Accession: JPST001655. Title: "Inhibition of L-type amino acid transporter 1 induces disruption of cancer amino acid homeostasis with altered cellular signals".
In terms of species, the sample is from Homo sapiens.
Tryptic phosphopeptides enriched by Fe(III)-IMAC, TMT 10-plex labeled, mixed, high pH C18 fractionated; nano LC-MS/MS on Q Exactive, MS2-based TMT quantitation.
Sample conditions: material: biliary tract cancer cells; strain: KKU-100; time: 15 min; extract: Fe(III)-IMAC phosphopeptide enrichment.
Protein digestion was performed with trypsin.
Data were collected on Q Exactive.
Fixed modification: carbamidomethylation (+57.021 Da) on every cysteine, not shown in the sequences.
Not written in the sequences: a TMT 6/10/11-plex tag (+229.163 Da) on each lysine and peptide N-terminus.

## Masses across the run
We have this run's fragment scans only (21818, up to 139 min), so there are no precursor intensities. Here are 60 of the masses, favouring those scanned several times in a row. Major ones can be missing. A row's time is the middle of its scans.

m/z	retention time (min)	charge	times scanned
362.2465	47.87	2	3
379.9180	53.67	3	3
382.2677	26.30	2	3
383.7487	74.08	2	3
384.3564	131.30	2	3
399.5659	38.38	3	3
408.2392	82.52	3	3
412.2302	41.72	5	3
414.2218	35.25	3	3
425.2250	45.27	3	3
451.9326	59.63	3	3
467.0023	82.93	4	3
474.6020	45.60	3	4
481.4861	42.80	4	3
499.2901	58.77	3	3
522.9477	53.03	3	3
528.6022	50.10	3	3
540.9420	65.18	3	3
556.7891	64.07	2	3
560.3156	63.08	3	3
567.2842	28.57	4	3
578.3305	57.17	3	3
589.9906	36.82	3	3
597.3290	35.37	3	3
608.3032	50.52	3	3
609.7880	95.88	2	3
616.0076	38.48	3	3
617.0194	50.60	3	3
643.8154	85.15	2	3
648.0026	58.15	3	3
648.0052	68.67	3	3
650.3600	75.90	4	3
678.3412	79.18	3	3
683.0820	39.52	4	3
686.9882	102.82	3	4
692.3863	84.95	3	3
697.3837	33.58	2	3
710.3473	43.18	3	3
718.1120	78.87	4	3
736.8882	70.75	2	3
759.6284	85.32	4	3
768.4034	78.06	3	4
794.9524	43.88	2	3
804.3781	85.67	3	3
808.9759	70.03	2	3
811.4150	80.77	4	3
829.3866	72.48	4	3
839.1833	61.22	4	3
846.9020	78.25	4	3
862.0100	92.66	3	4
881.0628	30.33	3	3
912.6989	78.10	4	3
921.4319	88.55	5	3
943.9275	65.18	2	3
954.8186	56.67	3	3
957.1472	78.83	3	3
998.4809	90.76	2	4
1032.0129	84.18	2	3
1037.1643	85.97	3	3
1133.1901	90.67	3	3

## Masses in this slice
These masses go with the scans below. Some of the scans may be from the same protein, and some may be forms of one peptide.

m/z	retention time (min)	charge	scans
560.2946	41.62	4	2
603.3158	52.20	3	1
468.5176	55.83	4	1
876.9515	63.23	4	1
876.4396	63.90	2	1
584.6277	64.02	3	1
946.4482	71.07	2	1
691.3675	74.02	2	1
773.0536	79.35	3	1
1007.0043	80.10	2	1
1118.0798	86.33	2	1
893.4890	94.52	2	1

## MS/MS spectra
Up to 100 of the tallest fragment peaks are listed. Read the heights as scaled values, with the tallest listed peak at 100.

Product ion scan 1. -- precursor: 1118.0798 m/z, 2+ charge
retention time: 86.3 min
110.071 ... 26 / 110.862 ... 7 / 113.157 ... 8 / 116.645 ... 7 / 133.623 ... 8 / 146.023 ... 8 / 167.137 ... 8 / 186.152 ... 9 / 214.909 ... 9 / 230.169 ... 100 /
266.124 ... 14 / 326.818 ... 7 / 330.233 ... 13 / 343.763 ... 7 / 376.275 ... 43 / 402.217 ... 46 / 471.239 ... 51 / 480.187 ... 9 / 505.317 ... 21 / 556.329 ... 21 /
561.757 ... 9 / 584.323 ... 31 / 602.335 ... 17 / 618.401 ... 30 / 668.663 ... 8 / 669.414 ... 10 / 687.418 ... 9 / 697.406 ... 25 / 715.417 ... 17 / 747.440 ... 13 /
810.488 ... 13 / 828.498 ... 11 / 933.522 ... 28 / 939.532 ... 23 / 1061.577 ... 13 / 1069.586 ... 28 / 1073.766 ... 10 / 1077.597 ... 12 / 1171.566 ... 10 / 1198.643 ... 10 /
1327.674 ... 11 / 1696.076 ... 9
Marked peaks: 110.071 imm(H); 230.169 tag ion; 266.124 internal HQ; 376.275 y1; 402.217 b2; 471.239 b3-H3PO4; 505.317 y2; 584.323 b4-H3PO4; 618.401 y3; 697.406 b5-H3PO4; 747.440 y4; 810.488 b6-H3PO4; 933.522 y5; 939.532 b7-H3PO4; 1061.577 y6; 1198.643 y7; 1327.674 y8
Putative IDs:
  GDS[Phospho]LILEHQWELEK (99%)

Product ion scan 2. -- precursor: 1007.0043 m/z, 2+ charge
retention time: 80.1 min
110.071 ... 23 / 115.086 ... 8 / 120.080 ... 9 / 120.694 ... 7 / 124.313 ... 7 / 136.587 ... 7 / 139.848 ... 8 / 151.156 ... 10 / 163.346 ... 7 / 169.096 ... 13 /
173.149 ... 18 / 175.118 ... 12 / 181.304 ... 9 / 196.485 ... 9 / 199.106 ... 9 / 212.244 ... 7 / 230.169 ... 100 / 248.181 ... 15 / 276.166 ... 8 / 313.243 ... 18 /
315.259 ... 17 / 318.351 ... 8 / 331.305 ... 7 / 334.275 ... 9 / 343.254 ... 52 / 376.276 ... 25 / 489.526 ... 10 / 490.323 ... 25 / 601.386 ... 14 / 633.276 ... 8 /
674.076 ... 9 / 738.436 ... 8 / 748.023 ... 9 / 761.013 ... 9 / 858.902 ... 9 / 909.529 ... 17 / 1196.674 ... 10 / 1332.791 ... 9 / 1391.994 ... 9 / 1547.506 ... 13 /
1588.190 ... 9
Marked peaks: none made
Putative IDs: unidentified

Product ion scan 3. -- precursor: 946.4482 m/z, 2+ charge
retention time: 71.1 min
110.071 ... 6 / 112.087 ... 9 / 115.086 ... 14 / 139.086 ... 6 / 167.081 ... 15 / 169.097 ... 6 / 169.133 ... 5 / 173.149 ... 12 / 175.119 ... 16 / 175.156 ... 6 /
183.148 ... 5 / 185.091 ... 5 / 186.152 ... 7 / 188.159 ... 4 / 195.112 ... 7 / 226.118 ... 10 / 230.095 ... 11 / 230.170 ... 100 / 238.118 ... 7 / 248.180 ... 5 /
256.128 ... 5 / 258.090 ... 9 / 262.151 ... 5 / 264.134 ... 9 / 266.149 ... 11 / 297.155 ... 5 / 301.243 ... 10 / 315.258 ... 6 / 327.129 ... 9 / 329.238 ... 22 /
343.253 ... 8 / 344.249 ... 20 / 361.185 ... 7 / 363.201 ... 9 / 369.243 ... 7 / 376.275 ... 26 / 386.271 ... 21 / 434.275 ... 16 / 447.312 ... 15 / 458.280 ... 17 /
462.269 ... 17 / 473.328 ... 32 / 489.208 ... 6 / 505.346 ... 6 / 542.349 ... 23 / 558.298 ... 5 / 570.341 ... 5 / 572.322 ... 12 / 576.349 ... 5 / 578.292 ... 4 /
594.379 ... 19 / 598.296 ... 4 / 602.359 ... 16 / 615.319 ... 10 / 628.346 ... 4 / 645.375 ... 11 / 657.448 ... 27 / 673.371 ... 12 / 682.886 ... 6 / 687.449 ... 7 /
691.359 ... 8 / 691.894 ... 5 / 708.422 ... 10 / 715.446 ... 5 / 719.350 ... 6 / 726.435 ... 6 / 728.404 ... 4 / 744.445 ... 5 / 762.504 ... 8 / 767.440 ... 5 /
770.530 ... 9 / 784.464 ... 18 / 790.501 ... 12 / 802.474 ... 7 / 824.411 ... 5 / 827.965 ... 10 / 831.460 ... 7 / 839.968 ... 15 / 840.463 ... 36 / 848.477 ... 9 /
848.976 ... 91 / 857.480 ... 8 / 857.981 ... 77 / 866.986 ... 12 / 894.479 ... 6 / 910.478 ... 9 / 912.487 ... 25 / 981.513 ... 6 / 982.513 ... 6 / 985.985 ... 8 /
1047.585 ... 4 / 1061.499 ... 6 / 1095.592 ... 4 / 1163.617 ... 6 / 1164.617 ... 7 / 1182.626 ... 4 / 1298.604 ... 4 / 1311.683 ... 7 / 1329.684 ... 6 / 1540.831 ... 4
Marked peaks: 112.087 imm(R-NH3); 175.119 y1; 230.170 tag ion; 262.151 y2; 386.271 b1; 505.346 a2; 558.298 y5; 598.296 y6-NH3; 602.359 b3-H3PO4; 615.319 y6; 715.446 b4-H3PO4; 728.404 y7; 894.479 y9-H2O; 912.487 y9; 981.513 y10-H3PO4; 982.513 y10-H3PO4 M+1
Putative IDs:
  RFS[Phospho]LS[Phospho]PSLGPQASR (65%)
  RFS[Phospho]LSPS[Phospho]LGPQASR (25%)
The doubt is over which residue is modified.

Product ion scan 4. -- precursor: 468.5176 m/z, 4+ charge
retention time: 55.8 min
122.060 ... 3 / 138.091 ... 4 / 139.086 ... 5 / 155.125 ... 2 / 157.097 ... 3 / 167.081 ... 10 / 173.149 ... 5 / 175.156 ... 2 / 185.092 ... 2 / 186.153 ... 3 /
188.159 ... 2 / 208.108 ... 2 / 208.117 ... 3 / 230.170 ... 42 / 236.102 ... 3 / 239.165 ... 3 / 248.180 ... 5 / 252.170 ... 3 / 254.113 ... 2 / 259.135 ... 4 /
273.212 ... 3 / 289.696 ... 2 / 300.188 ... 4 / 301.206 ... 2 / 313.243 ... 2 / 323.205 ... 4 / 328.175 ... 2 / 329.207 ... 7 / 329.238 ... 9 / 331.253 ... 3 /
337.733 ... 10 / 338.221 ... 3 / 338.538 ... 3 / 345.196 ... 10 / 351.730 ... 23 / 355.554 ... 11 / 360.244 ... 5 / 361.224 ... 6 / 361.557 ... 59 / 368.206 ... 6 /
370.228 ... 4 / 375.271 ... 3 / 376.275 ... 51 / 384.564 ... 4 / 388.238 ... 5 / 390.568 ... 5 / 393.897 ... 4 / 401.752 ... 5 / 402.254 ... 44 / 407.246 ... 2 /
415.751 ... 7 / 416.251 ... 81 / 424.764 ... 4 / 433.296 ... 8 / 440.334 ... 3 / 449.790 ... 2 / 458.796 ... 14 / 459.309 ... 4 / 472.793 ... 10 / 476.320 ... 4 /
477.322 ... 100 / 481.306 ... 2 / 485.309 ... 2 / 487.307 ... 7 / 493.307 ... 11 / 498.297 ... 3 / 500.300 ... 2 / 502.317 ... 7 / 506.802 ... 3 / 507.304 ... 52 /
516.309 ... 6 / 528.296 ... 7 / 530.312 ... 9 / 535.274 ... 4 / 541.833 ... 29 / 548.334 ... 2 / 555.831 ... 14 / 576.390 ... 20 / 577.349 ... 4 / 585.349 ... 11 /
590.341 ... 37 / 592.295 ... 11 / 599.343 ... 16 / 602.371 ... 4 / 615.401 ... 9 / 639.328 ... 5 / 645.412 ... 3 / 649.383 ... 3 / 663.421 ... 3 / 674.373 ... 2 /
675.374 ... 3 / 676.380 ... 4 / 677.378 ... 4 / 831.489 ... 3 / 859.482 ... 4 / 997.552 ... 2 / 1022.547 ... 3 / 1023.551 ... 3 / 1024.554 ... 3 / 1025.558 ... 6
Marked peaks: 157.097 internal PS-CO; 167.081 internal PS-H2O; 185.092 internal PS; 230.170 tag ion; 239.165 y2++; 345.196 b1; 351.730 b2++; 376.275 y1; 407.246 b3-H2O++; 416.251 b3++; 459.309 y2-H2O; 472.793 b4++; 477.322 y2; 487.307 internal KE; 507.304 b5-H3PO4++; 555.831 b6-H3PO4++; 576.390 y3; 599.343 b7-H3PO4++; 639.328 b7-H2O++; 645.412 y4-H2O; 663.421 y4; 831.489 b3; 1022.547 y7-H2O; 1023.551 y7-H2O M+1; 1024.554 y7-H2O M+2
Putative IDs:
  DKEIS[Phospho]PSVTK (99%)

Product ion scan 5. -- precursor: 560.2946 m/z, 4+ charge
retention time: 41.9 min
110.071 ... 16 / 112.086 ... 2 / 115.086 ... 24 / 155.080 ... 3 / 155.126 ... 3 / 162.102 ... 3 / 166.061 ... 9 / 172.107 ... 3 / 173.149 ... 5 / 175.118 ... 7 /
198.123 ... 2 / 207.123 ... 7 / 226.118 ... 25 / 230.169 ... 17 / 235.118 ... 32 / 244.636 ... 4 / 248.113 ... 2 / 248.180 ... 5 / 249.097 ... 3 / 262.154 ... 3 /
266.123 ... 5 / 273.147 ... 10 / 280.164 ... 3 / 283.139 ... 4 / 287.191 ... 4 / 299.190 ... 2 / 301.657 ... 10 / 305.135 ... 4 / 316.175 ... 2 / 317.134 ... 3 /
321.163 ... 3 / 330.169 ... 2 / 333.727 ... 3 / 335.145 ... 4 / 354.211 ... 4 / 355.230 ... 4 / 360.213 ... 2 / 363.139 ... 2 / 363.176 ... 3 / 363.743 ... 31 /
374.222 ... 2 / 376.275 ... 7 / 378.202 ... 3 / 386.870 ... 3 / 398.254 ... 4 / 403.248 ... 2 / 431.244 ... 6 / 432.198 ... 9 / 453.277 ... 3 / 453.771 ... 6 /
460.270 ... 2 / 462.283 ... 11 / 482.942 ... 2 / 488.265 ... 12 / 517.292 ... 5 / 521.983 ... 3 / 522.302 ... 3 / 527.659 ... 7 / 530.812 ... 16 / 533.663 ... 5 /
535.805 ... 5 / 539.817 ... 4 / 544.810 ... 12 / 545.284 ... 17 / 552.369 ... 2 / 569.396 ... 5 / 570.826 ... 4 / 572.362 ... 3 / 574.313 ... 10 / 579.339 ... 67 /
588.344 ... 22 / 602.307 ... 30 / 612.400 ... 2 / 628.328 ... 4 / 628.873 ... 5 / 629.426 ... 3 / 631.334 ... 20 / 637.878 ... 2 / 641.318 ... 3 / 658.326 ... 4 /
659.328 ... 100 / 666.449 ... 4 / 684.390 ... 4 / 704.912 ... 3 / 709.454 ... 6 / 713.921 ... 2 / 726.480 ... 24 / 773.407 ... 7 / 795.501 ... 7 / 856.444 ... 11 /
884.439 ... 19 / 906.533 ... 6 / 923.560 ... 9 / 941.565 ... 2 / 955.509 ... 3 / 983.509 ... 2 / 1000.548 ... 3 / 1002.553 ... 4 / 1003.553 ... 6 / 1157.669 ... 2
Marked peaks: 110.071 imm(H); 112.086 imm(R-NH3); 155.080 internal GP; 175.118 y1; 198.123 internal PQ-CO; 207.123 internal PH-CO; 226.118 internal PQ; 230.169 tag ion; 235.118 internal PH; 266.123 internal HQ; 283.139 internal GPQ; 287.191 b1; 355.230 y4-NH3++; 363.176 internal PHQ; 363.743 y4++; 374.222 b2; 386.870 y7+++; 398.254 y5-H3PO4++; 403.248 a3; 431.244 b3; 460.270 a4; 462.283 y6-H3PO4++; 488.265 b4; 517.292 a5; 530.812 y7-H3PO4++; 545.284 b5; 552.369 internal PPK; 574.313 a6; 579.339 y8-H3PO4++; 602.307 b6; 612.400 y3-NH3; 628.328 y8++; 628.873 y9-H3PO4++; 629.426 y3; 631.334 a7; 641.318 b7-H2O; 659.328 b7; 709.454 y4-NH3; 726.480 y4; 795.501 y5-H3PO4; 856.444 a9; 884.439 b9; 923.560 y6-H3PO4; 955.509 a10; 983.509 b10; 1157.669 y8-H3PO4
Putative IDs:
  GSGGGGGPQVPHQS[Phospho]PPKR (99%)

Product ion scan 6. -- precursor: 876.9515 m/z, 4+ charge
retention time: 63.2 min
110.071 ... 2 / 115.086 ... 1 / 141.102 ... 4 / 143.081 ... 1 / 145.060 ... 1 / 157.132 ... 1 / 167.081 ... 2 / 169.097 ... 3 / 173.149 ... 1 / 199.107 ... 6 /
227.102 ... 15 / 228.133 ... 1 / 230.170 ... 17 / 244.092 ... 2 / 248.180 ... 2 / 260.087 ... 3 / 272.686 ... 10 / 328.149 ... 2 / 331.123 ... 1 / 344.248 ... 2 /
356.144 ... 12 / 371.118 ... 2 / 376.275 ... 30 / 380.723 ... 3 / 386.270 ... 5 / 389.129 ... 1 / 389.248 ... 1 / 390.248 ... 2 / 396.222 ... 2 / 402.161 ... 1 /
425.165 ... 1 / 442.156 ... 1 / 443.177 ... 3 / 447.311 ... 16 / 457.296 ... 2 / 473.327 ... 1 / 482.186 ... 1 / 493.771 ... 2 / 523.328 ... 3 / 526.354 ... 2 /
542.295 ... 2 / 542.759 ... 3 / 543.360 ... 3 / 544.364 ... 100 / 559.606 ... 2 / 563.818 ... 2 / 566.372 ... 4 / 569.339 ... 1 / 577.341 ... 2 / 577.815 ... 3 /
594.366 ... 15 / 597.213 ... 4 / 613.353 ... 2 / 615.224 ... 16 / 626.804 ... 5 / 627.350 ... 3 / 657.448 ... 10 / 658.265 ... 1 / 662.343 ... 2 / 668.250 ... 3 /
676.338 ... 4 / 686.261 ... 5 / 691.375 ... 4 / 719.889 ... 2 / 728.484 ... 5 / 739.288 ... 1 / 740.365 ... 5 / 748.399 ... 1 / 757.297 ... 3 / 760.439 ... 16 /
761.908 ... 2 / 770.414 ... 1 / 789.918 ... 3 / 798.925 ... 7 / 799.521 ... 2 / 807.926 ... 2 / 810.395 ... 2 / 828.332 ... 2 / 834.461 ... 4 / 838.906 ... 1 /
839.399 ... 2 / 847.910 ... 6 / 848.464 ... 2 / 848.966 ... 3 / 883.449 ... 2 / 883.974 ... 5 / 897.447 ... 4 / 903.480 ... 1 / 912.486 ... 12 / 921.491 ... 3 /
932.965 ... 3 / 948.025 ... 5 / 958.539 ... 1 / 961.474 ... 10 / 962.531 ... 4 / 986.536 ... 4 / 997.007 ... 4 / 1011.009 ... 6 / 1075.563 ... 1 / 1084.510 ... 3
Marked peaks: 110.071 imm(H); 115.086 internal AA-CO; 141.102 internal AP-CO; 143.081 internal AA; 145.060 internal SG; 169.097 internal AP; 199.107 internal PE-CO; 227.102 internal PE; 228.133 internal VQ; 230.170 tag ion; 244.092 internal GDA; 260.087 internal SGD; 272.686 y3++; 331.123 internal SGDA; 356.144 internal PEE; 376.275 y1; 380.723 b5-H3PO4++; 386.270 b1; 389.129 internal ESGD; 396.222 internal PAVQ; 443.177 internal PEES; 447.311 y2; 493.771 b7-H3PO4++; 523.328 b2; 526.354 y3-H2O; 542.295 b8-H3PO4++; 542.759 b7++; 544.364 y3; 566.372 a3; 577.341 b3-NH3; 577.815 b9-H3PO4++; 594.366 b3; 615.224 internal PEESGD; 626.804 b9++; 627.350 b10-H3PO4++; 657.448 y4; 676.338 b10++; 691.375 b11-H3PO4++; 719.889 b12-H3PO4++; 728.484 y5; 740.365 b11++; 760.439 b5-H3PO4; 770.414 b13-H3PO4++; 798.925 b14-H3PO4++; 799.521 y6; 810.395 b13-H2O++; 838.906 b14-H2O++; 839.399 b14-NH3++; 847.910 b14++; 848.464 b15-H3PO4++; 848.966 b15-H3PO4++ M+1; 883.974 b16-H3PO4++; 897.447 b15++; 912.486 b17-H3PO4++; 932.965 b16++; 961.474 b17++; 986.536 b7-H3PO4; 1011.009 b18++; 1084.510 b7
Putative IDs:
  RHAPS[Phospho]PEPAVQGTGVAGVPEESGDAAAIPAK (99%)

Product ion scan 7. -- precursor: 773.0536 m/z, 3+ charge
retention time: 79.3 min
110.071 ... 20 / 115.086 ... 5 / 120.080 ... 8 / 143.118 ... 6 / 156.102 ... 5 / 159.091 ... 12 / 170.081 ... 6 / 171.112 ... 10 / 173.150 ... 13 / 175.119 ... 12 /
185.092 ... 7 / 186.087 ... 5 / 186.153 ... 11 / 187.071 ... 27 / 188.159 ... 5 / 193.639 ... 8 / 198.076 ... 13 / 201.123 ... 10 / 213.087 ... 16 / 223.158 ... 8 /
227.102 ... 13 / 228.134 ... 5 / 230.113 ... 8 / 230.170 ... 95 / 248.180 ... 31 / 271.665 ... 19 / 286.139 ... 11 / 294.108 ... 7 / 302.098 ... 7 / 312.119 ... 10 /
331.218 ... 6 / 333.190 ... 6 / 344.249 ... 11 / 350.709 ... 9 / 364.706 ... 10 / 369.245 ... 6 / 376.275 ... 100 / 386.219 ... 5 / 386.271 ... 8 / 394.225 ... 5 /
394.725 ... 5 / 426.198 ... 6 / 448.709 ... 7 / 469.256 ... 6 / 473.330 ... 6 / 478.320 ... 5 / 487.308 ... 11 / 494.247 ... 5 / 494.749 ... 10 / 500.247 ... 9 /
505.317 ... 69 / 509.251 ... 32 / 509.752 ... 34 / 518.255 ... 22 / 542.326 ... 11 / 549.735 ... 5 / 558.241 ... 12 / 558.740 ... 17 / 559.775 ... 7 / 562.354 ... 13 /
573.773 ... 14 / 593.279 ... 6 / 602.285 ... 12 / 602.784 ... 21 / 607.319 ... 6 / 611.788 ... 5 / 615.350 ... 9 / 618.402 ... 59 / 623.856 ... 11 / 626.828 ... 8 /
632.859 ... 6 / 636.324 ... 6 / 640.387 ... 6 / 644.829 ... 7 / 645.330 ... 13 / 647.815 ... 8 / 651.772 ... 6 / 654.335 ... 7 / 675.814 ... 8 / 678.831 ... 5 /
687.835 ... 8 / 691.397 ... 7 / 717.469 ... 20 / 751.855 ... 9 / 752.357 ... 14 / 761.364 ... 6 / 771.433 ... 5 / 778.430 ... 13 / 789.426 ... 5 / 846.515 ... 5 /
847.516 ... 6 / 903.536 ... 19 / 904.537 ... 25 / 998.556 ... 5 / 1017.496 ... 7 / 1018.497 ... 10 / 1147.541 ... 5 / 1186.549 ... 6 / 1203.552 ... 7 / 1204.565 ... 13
Marked peaks: 159.091 imm(W); 193.639 b1++; 228.134 internal GIG; 230.170 tag ion; 271.665 b3-H3PO4++; 286.139 internal GEV; 302.098 internal DEG; 364.706 b4-H3PO4++; 376.275 y1; 386.271 b1; 487.308 y2-H2O; 505.317 y2; 509.251 b7-H3PO4++; 509.752 b7-H3PO4++ M+1; 542.326 b3-H3PO4; 558.241 b7++; 573.773 b8-H3PO4++; 602.285 b9-H3PO4++; 618.402 y3; 717.469 y4; 751.855 b12-H3PO4++; 752.357 b12-H3PO4++ M+1; 846.515 y5; 847.516 y5 M+1; 903.536 y6; 1017.496 b7-H3PO4; 1203.552 b9-H3PO4
Putative IDs:
  RSS[Phospho]WSSDEGIGEVLEK (70%)
  RS[Phospho]SWSSDEGIGEVLEK (30%)
The doubt is over which residue is modified.

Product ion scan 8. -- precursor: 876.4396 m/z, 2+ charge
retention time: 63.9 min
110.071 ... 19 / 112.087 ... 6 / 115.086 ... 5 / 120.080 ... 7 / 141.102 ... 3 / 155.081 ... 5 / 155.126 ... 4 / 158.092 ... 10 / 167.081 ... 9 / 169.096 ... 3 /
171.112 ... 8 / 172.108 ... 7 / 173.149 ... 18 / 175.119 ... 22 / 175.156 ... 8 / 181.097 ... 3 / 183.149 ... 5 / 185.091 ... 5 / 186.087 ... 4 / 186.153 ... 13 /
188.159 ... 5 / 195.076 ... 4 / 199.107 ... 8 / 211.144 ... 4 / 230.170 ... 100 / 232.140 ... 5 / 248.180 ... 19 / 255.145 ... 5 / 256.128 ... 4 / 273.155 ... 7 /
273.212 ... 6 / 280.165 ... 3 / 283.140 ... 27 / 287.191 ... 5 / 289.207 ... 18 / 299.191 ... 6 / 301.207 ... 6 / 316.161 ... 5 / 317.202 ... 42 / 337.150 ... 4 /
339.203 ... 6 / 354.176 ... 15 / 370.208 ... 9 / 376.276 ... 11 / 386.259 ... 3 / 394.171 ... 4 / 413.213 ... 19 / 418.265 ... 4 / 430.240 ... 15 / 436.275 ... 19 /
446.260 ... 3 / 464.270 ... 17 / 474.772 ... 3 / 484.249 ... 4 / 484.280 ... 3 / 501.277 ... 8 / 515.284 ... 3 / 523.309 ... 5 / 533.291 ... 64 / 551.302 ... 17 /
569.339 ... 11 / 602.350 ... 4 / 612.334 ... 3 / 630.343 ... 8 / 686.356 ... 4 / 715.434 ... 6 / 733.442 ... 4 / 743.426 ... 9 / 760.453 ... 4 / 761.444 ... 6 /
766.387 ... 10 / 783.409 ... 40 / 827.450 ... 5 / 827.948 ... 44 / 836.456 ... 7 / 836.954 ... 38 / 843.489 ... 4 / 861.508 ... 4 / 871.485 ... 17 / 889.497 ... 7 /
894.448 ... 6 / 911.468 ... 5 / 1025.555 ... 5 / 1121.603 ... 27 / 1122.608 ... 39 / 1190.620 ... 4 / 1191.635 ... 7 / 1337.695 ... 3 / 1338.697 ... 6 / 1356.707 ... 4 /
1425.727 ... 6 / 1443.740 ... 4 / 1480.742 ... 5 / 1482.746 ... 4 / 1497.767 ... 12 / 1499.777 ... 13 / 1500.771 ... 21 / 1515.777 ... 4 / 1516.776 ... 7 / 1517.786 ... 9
Marked peaks: 112.087 imm(R-NH3); 120.080 imm(F); 158.092 y1-NH3; 175.119 y1; 230.170 tag ion; 232.140 y2; 256.128 internal PTG; 283.140 internal QPG; 289.207 a1; 316.161 y3-NH3; 317.202 b1; 339.203 internal PLQ; 354.176 internal PGQA; 413.213 y4-NH3; 430.240 y4; 436.275 a2; 446.260 b2-H2O; 464.270 b2; 484.249 y5-NH3; 501.277 y5; 533.291 b3-H3PO4; 630.343 b4-H3PO4; 686.356 y7; 743.426 b5-H3PO4; 766.387 y8-NH3; 783.409 y8; 827.450 p-H3PO4++; 871.485 b6-H3PO4; 894.448 y9-NH3; 911.468 y9; 1025.555 b8-H3PO4; 1121.603 y11; 1190.620 y12-H3PO4; 1337.695 y13-H3PO4
Putative IDs:
  SFS[Phospho]PLQPGQAPTGR (99%)

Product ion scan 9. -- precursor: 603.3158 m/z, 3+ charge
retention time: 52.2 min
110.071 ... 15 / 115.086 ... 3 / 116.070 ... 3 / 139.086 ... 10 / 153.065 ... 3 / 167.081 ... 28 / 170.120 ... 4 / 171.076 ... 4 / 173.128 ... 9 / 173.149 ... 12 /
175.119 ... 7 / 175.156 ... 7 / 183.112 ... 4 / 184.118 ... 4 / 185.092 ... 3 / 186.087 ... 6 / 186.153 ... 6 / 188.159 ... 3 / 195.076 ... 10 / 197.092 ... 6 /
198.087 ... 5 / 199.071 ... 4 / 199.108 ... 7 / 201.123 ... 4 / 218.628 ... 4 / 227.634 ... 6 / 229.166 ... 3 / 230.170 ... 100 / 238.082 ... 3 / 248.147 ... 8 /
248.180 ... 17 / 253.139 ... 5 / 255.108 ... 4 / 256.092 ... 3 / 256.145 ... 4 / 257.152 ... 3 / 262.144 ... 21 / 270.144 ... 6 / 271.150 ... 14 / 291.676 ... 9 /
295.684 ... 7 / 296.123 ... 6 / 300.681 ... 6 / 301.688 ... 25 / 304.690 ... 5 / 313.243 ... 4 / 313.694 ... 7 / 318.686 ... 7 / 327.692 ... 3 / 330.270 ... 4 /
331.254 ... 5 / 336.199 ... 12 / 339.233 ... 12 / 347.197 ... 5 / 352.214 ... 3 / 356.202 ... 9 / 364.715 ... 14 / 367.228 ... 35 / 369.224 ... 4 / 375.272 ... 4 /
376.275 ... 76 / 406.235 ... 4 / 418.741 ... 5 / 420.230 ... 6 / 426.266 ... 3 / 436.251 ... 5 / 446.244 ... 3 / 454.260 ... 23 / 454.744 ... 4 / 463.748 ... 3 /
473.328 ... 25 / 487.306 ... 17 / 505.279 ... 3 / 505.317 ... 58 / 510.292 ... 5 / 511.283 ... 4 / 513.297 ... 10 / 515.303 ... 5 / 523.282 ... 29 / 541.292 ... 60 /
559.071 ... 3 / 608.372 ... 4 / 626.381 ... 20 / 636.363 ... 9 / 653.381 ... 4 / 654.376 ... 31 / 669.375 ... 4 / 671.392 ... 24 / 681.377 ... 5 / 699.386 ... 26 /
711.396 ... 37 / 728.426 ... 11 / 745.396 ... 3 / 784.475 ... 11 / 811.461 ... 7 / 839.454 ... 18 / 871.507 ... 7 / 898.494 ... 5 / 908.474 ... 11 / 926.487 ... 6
Marked peaks: 110.071 imm(H); 173.128 internal SL-CO; 183.112 internal SL-H2O; 184.118 b1++; 186.087 internal GQ; 201.123 internal SL; 218.628 b2-H2O++; 227.634 b2++; 230.170 tag ion; 262.144 b3-H2O++; 271.150 b3++; 301.688 y3++; 318.686 b4-H2O++; 327.692 b4++; 336.199 y4-H3PO4++; 339.233 a1; 347.197 b5-H2O++; 356.202 b5++; 367.228 b1; 376.275 y1; 420.230 b6++; 426.266 a2; 436.251 b2-H2O; 454.260 b2; 454.744 b7-H2O++; 463.748 b7++; 487.306 y2-H2O; 505.317 y2; 511.283 b8-H2O++; 513.297 a3; 523.282 b3-H2O; 541.292 b3; 626.381 a4; 636.363 b4-H2O; 654.376 b4; 671.392 y4-H3PO4; 711.396 b5; 784.475 y5-H3PO4; 811.461 a6; 839.454 b6; 871.507 y6-H3PO4; 898.494 a7; 908.474 b7-H2O; 926.487 b7
Putative IDs:
  HSSLGQSLS[Phospho]PEK (99%)

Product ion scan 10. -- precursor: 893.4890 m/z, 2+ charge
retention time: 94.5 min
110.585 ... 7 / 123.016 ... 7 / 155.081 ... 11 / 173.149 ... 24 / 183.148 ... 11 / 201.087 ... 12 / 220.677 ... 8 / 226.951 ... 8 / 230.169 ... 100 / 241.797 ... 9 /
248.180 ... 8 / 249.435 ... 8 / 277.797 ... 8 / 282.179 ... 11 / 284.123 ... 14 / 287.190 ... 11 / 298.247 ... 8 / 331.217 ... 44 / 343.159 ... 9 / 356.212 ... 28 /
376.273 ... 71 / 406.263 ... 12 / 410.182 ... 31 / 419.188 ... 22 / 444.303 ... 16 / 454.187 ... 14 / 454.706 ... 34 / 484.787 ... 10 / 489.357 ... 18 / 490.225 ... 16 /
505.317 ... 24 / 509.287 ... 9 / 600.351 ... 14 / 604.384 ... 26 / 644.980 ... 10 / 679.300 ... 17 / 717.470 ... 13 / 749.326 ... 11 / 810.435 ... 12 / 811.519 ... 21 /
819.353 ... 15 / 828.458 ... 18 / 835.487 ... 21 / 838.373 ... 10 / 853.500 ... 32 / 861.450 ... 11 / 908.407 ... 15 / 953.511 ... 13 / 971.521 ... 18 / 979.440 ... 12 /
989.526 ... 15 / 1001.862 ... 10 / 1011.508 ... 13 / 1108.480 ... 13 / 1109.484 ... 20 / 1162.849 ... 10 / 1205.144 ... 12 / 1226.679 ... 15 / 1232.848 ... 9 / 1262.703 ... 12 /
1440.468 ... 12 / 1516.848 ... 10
Marked peaks: 230.169 tag ion; 331.217 b1; 376.273 y1; 444.303 b2; 505.317 y2; 600.351 b4-H3PO4; 604.384 y3; 717.470 y4; 971.521 b7-H3PO4
Putative IDs:
  TISS[Phospho]LEEIVEK (60%)
  TIS[Phospho]SLEEIVEK (35%)
The doubt is over which residue is modified.

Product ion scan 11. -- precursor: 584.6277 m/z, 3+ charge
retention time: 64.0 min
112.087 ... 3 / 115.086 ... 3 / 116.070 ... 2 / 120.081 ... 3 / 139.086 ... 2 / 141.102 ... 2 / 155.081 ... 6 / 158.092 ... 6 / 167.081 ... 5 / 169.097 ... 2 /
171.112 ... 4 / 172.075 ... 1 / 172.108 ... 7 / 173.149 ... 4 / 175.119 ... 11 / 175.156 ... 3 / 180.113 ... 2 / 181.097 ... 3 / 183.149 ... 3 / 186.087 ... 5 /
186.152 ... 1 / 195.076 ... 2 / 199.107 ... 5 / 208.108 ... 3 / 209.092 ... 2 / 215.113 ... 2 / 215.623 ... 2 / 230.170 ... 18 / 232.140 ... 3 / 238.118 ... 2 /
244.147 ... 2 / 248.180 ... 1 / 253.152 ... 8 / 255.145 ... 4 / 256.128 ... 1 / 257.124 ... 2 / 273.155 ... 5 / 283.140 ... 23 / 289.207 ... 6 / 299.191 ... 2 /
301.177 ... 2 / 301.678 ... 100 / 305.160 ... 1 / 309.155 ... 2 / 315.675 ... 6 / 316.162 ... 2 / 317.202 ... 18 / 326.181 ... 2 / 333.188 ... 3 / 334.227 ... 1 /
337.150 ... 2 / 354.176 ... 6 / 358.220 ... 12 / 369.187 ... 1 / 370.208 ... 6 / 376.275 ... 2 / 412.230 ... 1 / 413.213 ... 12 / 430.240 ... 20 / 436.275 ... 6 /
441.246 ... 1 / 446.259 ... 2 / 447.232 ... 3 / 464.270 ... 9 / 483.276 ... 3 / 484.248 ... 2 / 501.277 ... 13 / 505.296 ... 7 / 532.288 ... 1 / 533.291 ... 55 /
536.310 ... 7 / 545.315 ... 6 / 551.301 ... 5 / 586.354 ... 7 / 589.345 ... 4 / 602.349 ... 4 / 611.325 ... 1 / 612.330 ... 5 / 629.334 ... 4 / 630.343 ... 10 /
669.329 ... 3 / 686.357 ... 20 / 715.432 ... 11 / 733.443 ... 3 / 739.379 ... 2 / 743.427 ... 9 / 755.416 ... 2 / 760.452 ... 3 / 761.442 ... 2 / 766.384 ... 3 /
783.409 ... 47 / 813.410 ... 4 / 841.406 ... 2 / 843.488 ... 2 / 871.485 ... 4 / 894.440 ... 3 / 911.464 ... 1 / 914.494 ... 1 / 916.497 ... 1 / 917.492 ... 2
Same neutral mass as scan 8, in a different charge state and at about the same time. The peaks in common include that scan's b2, y1, y2, y4, y5, y7, y8 and y9.
Marked peaks: 112.087 imm(R-NH3); 120.081 imm(F); 141.102 internal AP-CO; 155.081 internal PG; 158.092 y1-NH3; 169.097 internal AP; 171.112 internal PT-CO; 175.119 y1; 181.097 internal PT-H2O; 186.087 internal GQ; 199.107 internal PT; 215.113 y2-NH3; 215.623 y4++; 230.170 tag ion; 232.140 y2; 238.118 internal PTG-H2O; 256.128 internal PTG; 257.124 internal GQA; 283.140 internal QPG; 289.207 a1; 316.162 y3-NH3; 317.202 b1; 333.188 y3; 354.176 internal PGQA; 412.230 y4-H2O; 413.213 y4-NH3; 430.240 y4; 436.275 a2; 446.259 b2-H2O; 447.232 y9-H2O++; 464.270 b2; 484.248 y5-NH3; 501.277 y5; 533.291 b3-H3PO4; 611.325 y6-H2O; 629.334 y6; 630.343 b4-H3PO4; 669.329 y7-NH3; 686.357 y7; 743.427 b5-H3PO4; 766.384 y8-NH3; 783.409 y8; 813.410 a5; 841.406 b5; 871.485 b6-H3PO4; 894.440 y9-NH3; 911.464 y9
Putative IDs:
  SFS[Phospho]PLQPGQAPTGR (99%)

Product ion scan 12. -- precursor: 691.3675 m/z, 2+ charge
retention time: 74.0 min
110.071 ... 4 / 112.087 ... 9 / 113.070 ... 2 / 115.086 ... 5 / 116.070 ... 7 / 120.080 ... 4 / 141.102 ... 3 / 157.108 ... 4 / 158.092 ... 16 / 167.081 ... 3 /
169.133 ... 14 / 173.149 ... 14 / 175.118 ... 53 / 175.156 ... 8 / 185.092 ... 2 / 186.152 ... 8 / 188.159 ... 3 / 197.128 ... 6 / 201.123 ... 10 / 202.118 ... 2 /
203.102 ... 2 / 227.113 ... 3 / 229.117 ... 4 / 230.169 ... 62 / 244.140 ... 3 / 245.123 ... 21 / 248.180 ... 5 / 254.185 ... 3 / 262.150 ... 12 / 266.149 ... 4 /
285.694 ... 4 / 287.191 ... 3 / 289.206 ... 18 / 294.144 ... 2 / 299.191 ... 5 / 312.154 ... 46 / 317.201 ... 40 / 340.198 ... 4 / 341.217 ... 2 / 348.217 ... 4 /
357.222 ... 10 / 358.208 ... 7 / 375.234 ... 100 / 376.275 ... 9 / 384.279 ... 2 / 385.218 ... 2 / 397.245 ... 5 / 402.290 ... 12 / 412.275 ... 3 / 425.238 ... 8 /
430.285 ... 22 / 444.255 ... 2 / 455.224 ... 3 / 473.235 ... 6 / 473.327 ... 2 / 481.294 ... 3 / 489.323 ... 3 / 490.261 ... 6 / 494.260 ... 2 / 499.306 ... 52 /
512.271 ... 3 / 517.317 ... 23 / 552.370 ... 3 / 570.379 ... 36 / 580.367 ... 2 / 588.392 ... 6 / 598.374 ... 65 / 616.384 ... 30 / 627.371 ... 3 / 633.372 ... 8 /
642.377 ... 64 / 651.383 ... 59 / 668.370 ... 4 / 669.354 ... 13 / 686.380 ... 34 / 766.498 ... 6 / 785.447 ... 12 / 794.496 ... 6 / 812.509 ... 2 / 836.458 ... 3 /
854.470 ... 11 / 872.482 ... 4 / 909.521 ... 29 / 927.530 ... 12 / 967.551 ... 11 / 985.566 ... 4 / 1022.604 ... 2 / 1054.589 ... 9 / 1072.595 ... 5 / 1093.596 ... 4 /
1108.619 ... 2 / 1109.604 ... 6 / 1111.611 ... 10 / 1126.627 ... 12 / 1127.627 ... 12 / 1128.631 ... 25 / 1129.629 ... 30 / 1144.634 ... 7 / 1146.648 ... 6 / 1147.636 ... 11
Marked peaks: 112.087 imm(R-NH3); 157.108 y1-H2O; 158.092 y1-NH3; 169.133 internal VP-CO; 175.118 y1; 197.128 internal VP; 201.123 internal LS; 229.117 internal DL; 230.169 tag ion; 244.140 y2-H2O; 245.123 y2-NH3; 262.150 y2; 289.206 a1; 312.154 internal PVD; 317.201 b1; 357.222 y3-H2O; 358.208 y3-NH3; 375.234 y3; 402.290 a2; 412.275 b2-H2O; 425.238 internal PVDL; 430.285 b2; 473.235 y4-NH3; 490.261 y4; 499.306 b3-H3PO4; 512.271 internal PVDLS; 598.374 b4-H3PO4; 642.377 p-H3PO4++; 668.370 y6-H2O; 669.354 y6-NH3; 686.380 y6; 785.447 y7; 794.496 b6-H3PO4; 854.470 y8-H3PO4; 909.521 b7-H3PO4; 967.551 y9-H3PO4; 1022.604 b8-H3PO4
Putative IDs:
  SLS[Phospho]VPVDLSR (99%)

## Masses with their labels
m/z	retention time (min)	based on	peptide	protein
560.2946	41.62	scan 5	GSGGGGGPQVPHQS[Phospho]PPKR	FAM53C
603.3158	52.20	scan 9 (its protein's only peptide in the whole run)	HSSLGQSLS[Phospho]PEK	RESF1 (rests on one peptide)
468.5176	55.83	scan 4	DKEIS[Phospho]PSVTK	RYBP
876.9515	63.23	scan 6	RHAPS[Phospho]PEPAVQGTGVAGVPEESGDAAAIPAK	UNG
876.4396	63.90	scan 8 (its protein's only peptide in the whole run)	SFS[Phospho]PLQPGQAPTGR	ATG9A (rests on one peptide)
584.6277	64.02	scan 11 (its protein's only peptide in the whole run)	SFS[Phospho]PLQPGQAPTGR	ATG9A (rests on one peptide)
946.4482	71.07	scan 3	RFS[Phospho]LS[Phospho]PSLGPQASR (site uncertain)	FAM53C
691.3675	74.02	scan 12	SLS[Phospho]VPVDLSR	FAM53C
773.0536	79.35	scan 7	RSS[Phospho]WSSDEGIGEVLEK (site uncertain)	TMEM94
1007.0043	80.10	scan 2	unknown	-
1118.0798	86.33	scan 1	GDS[Phospho]LILEHQWELEK	KIF1B
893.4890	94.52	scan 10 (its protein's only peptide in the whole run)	TISS[Phospho]LEEIVEK (site uncertain)	TMEM192 (rests on one peptide)

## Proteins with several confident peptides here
- Scans 3, 5 and 12: 3 peptides of Protein FAM53C (FAM53C, Q9NYF3). These scans cover residues 120-129, 149-166 and 230-243 of its 392 residues.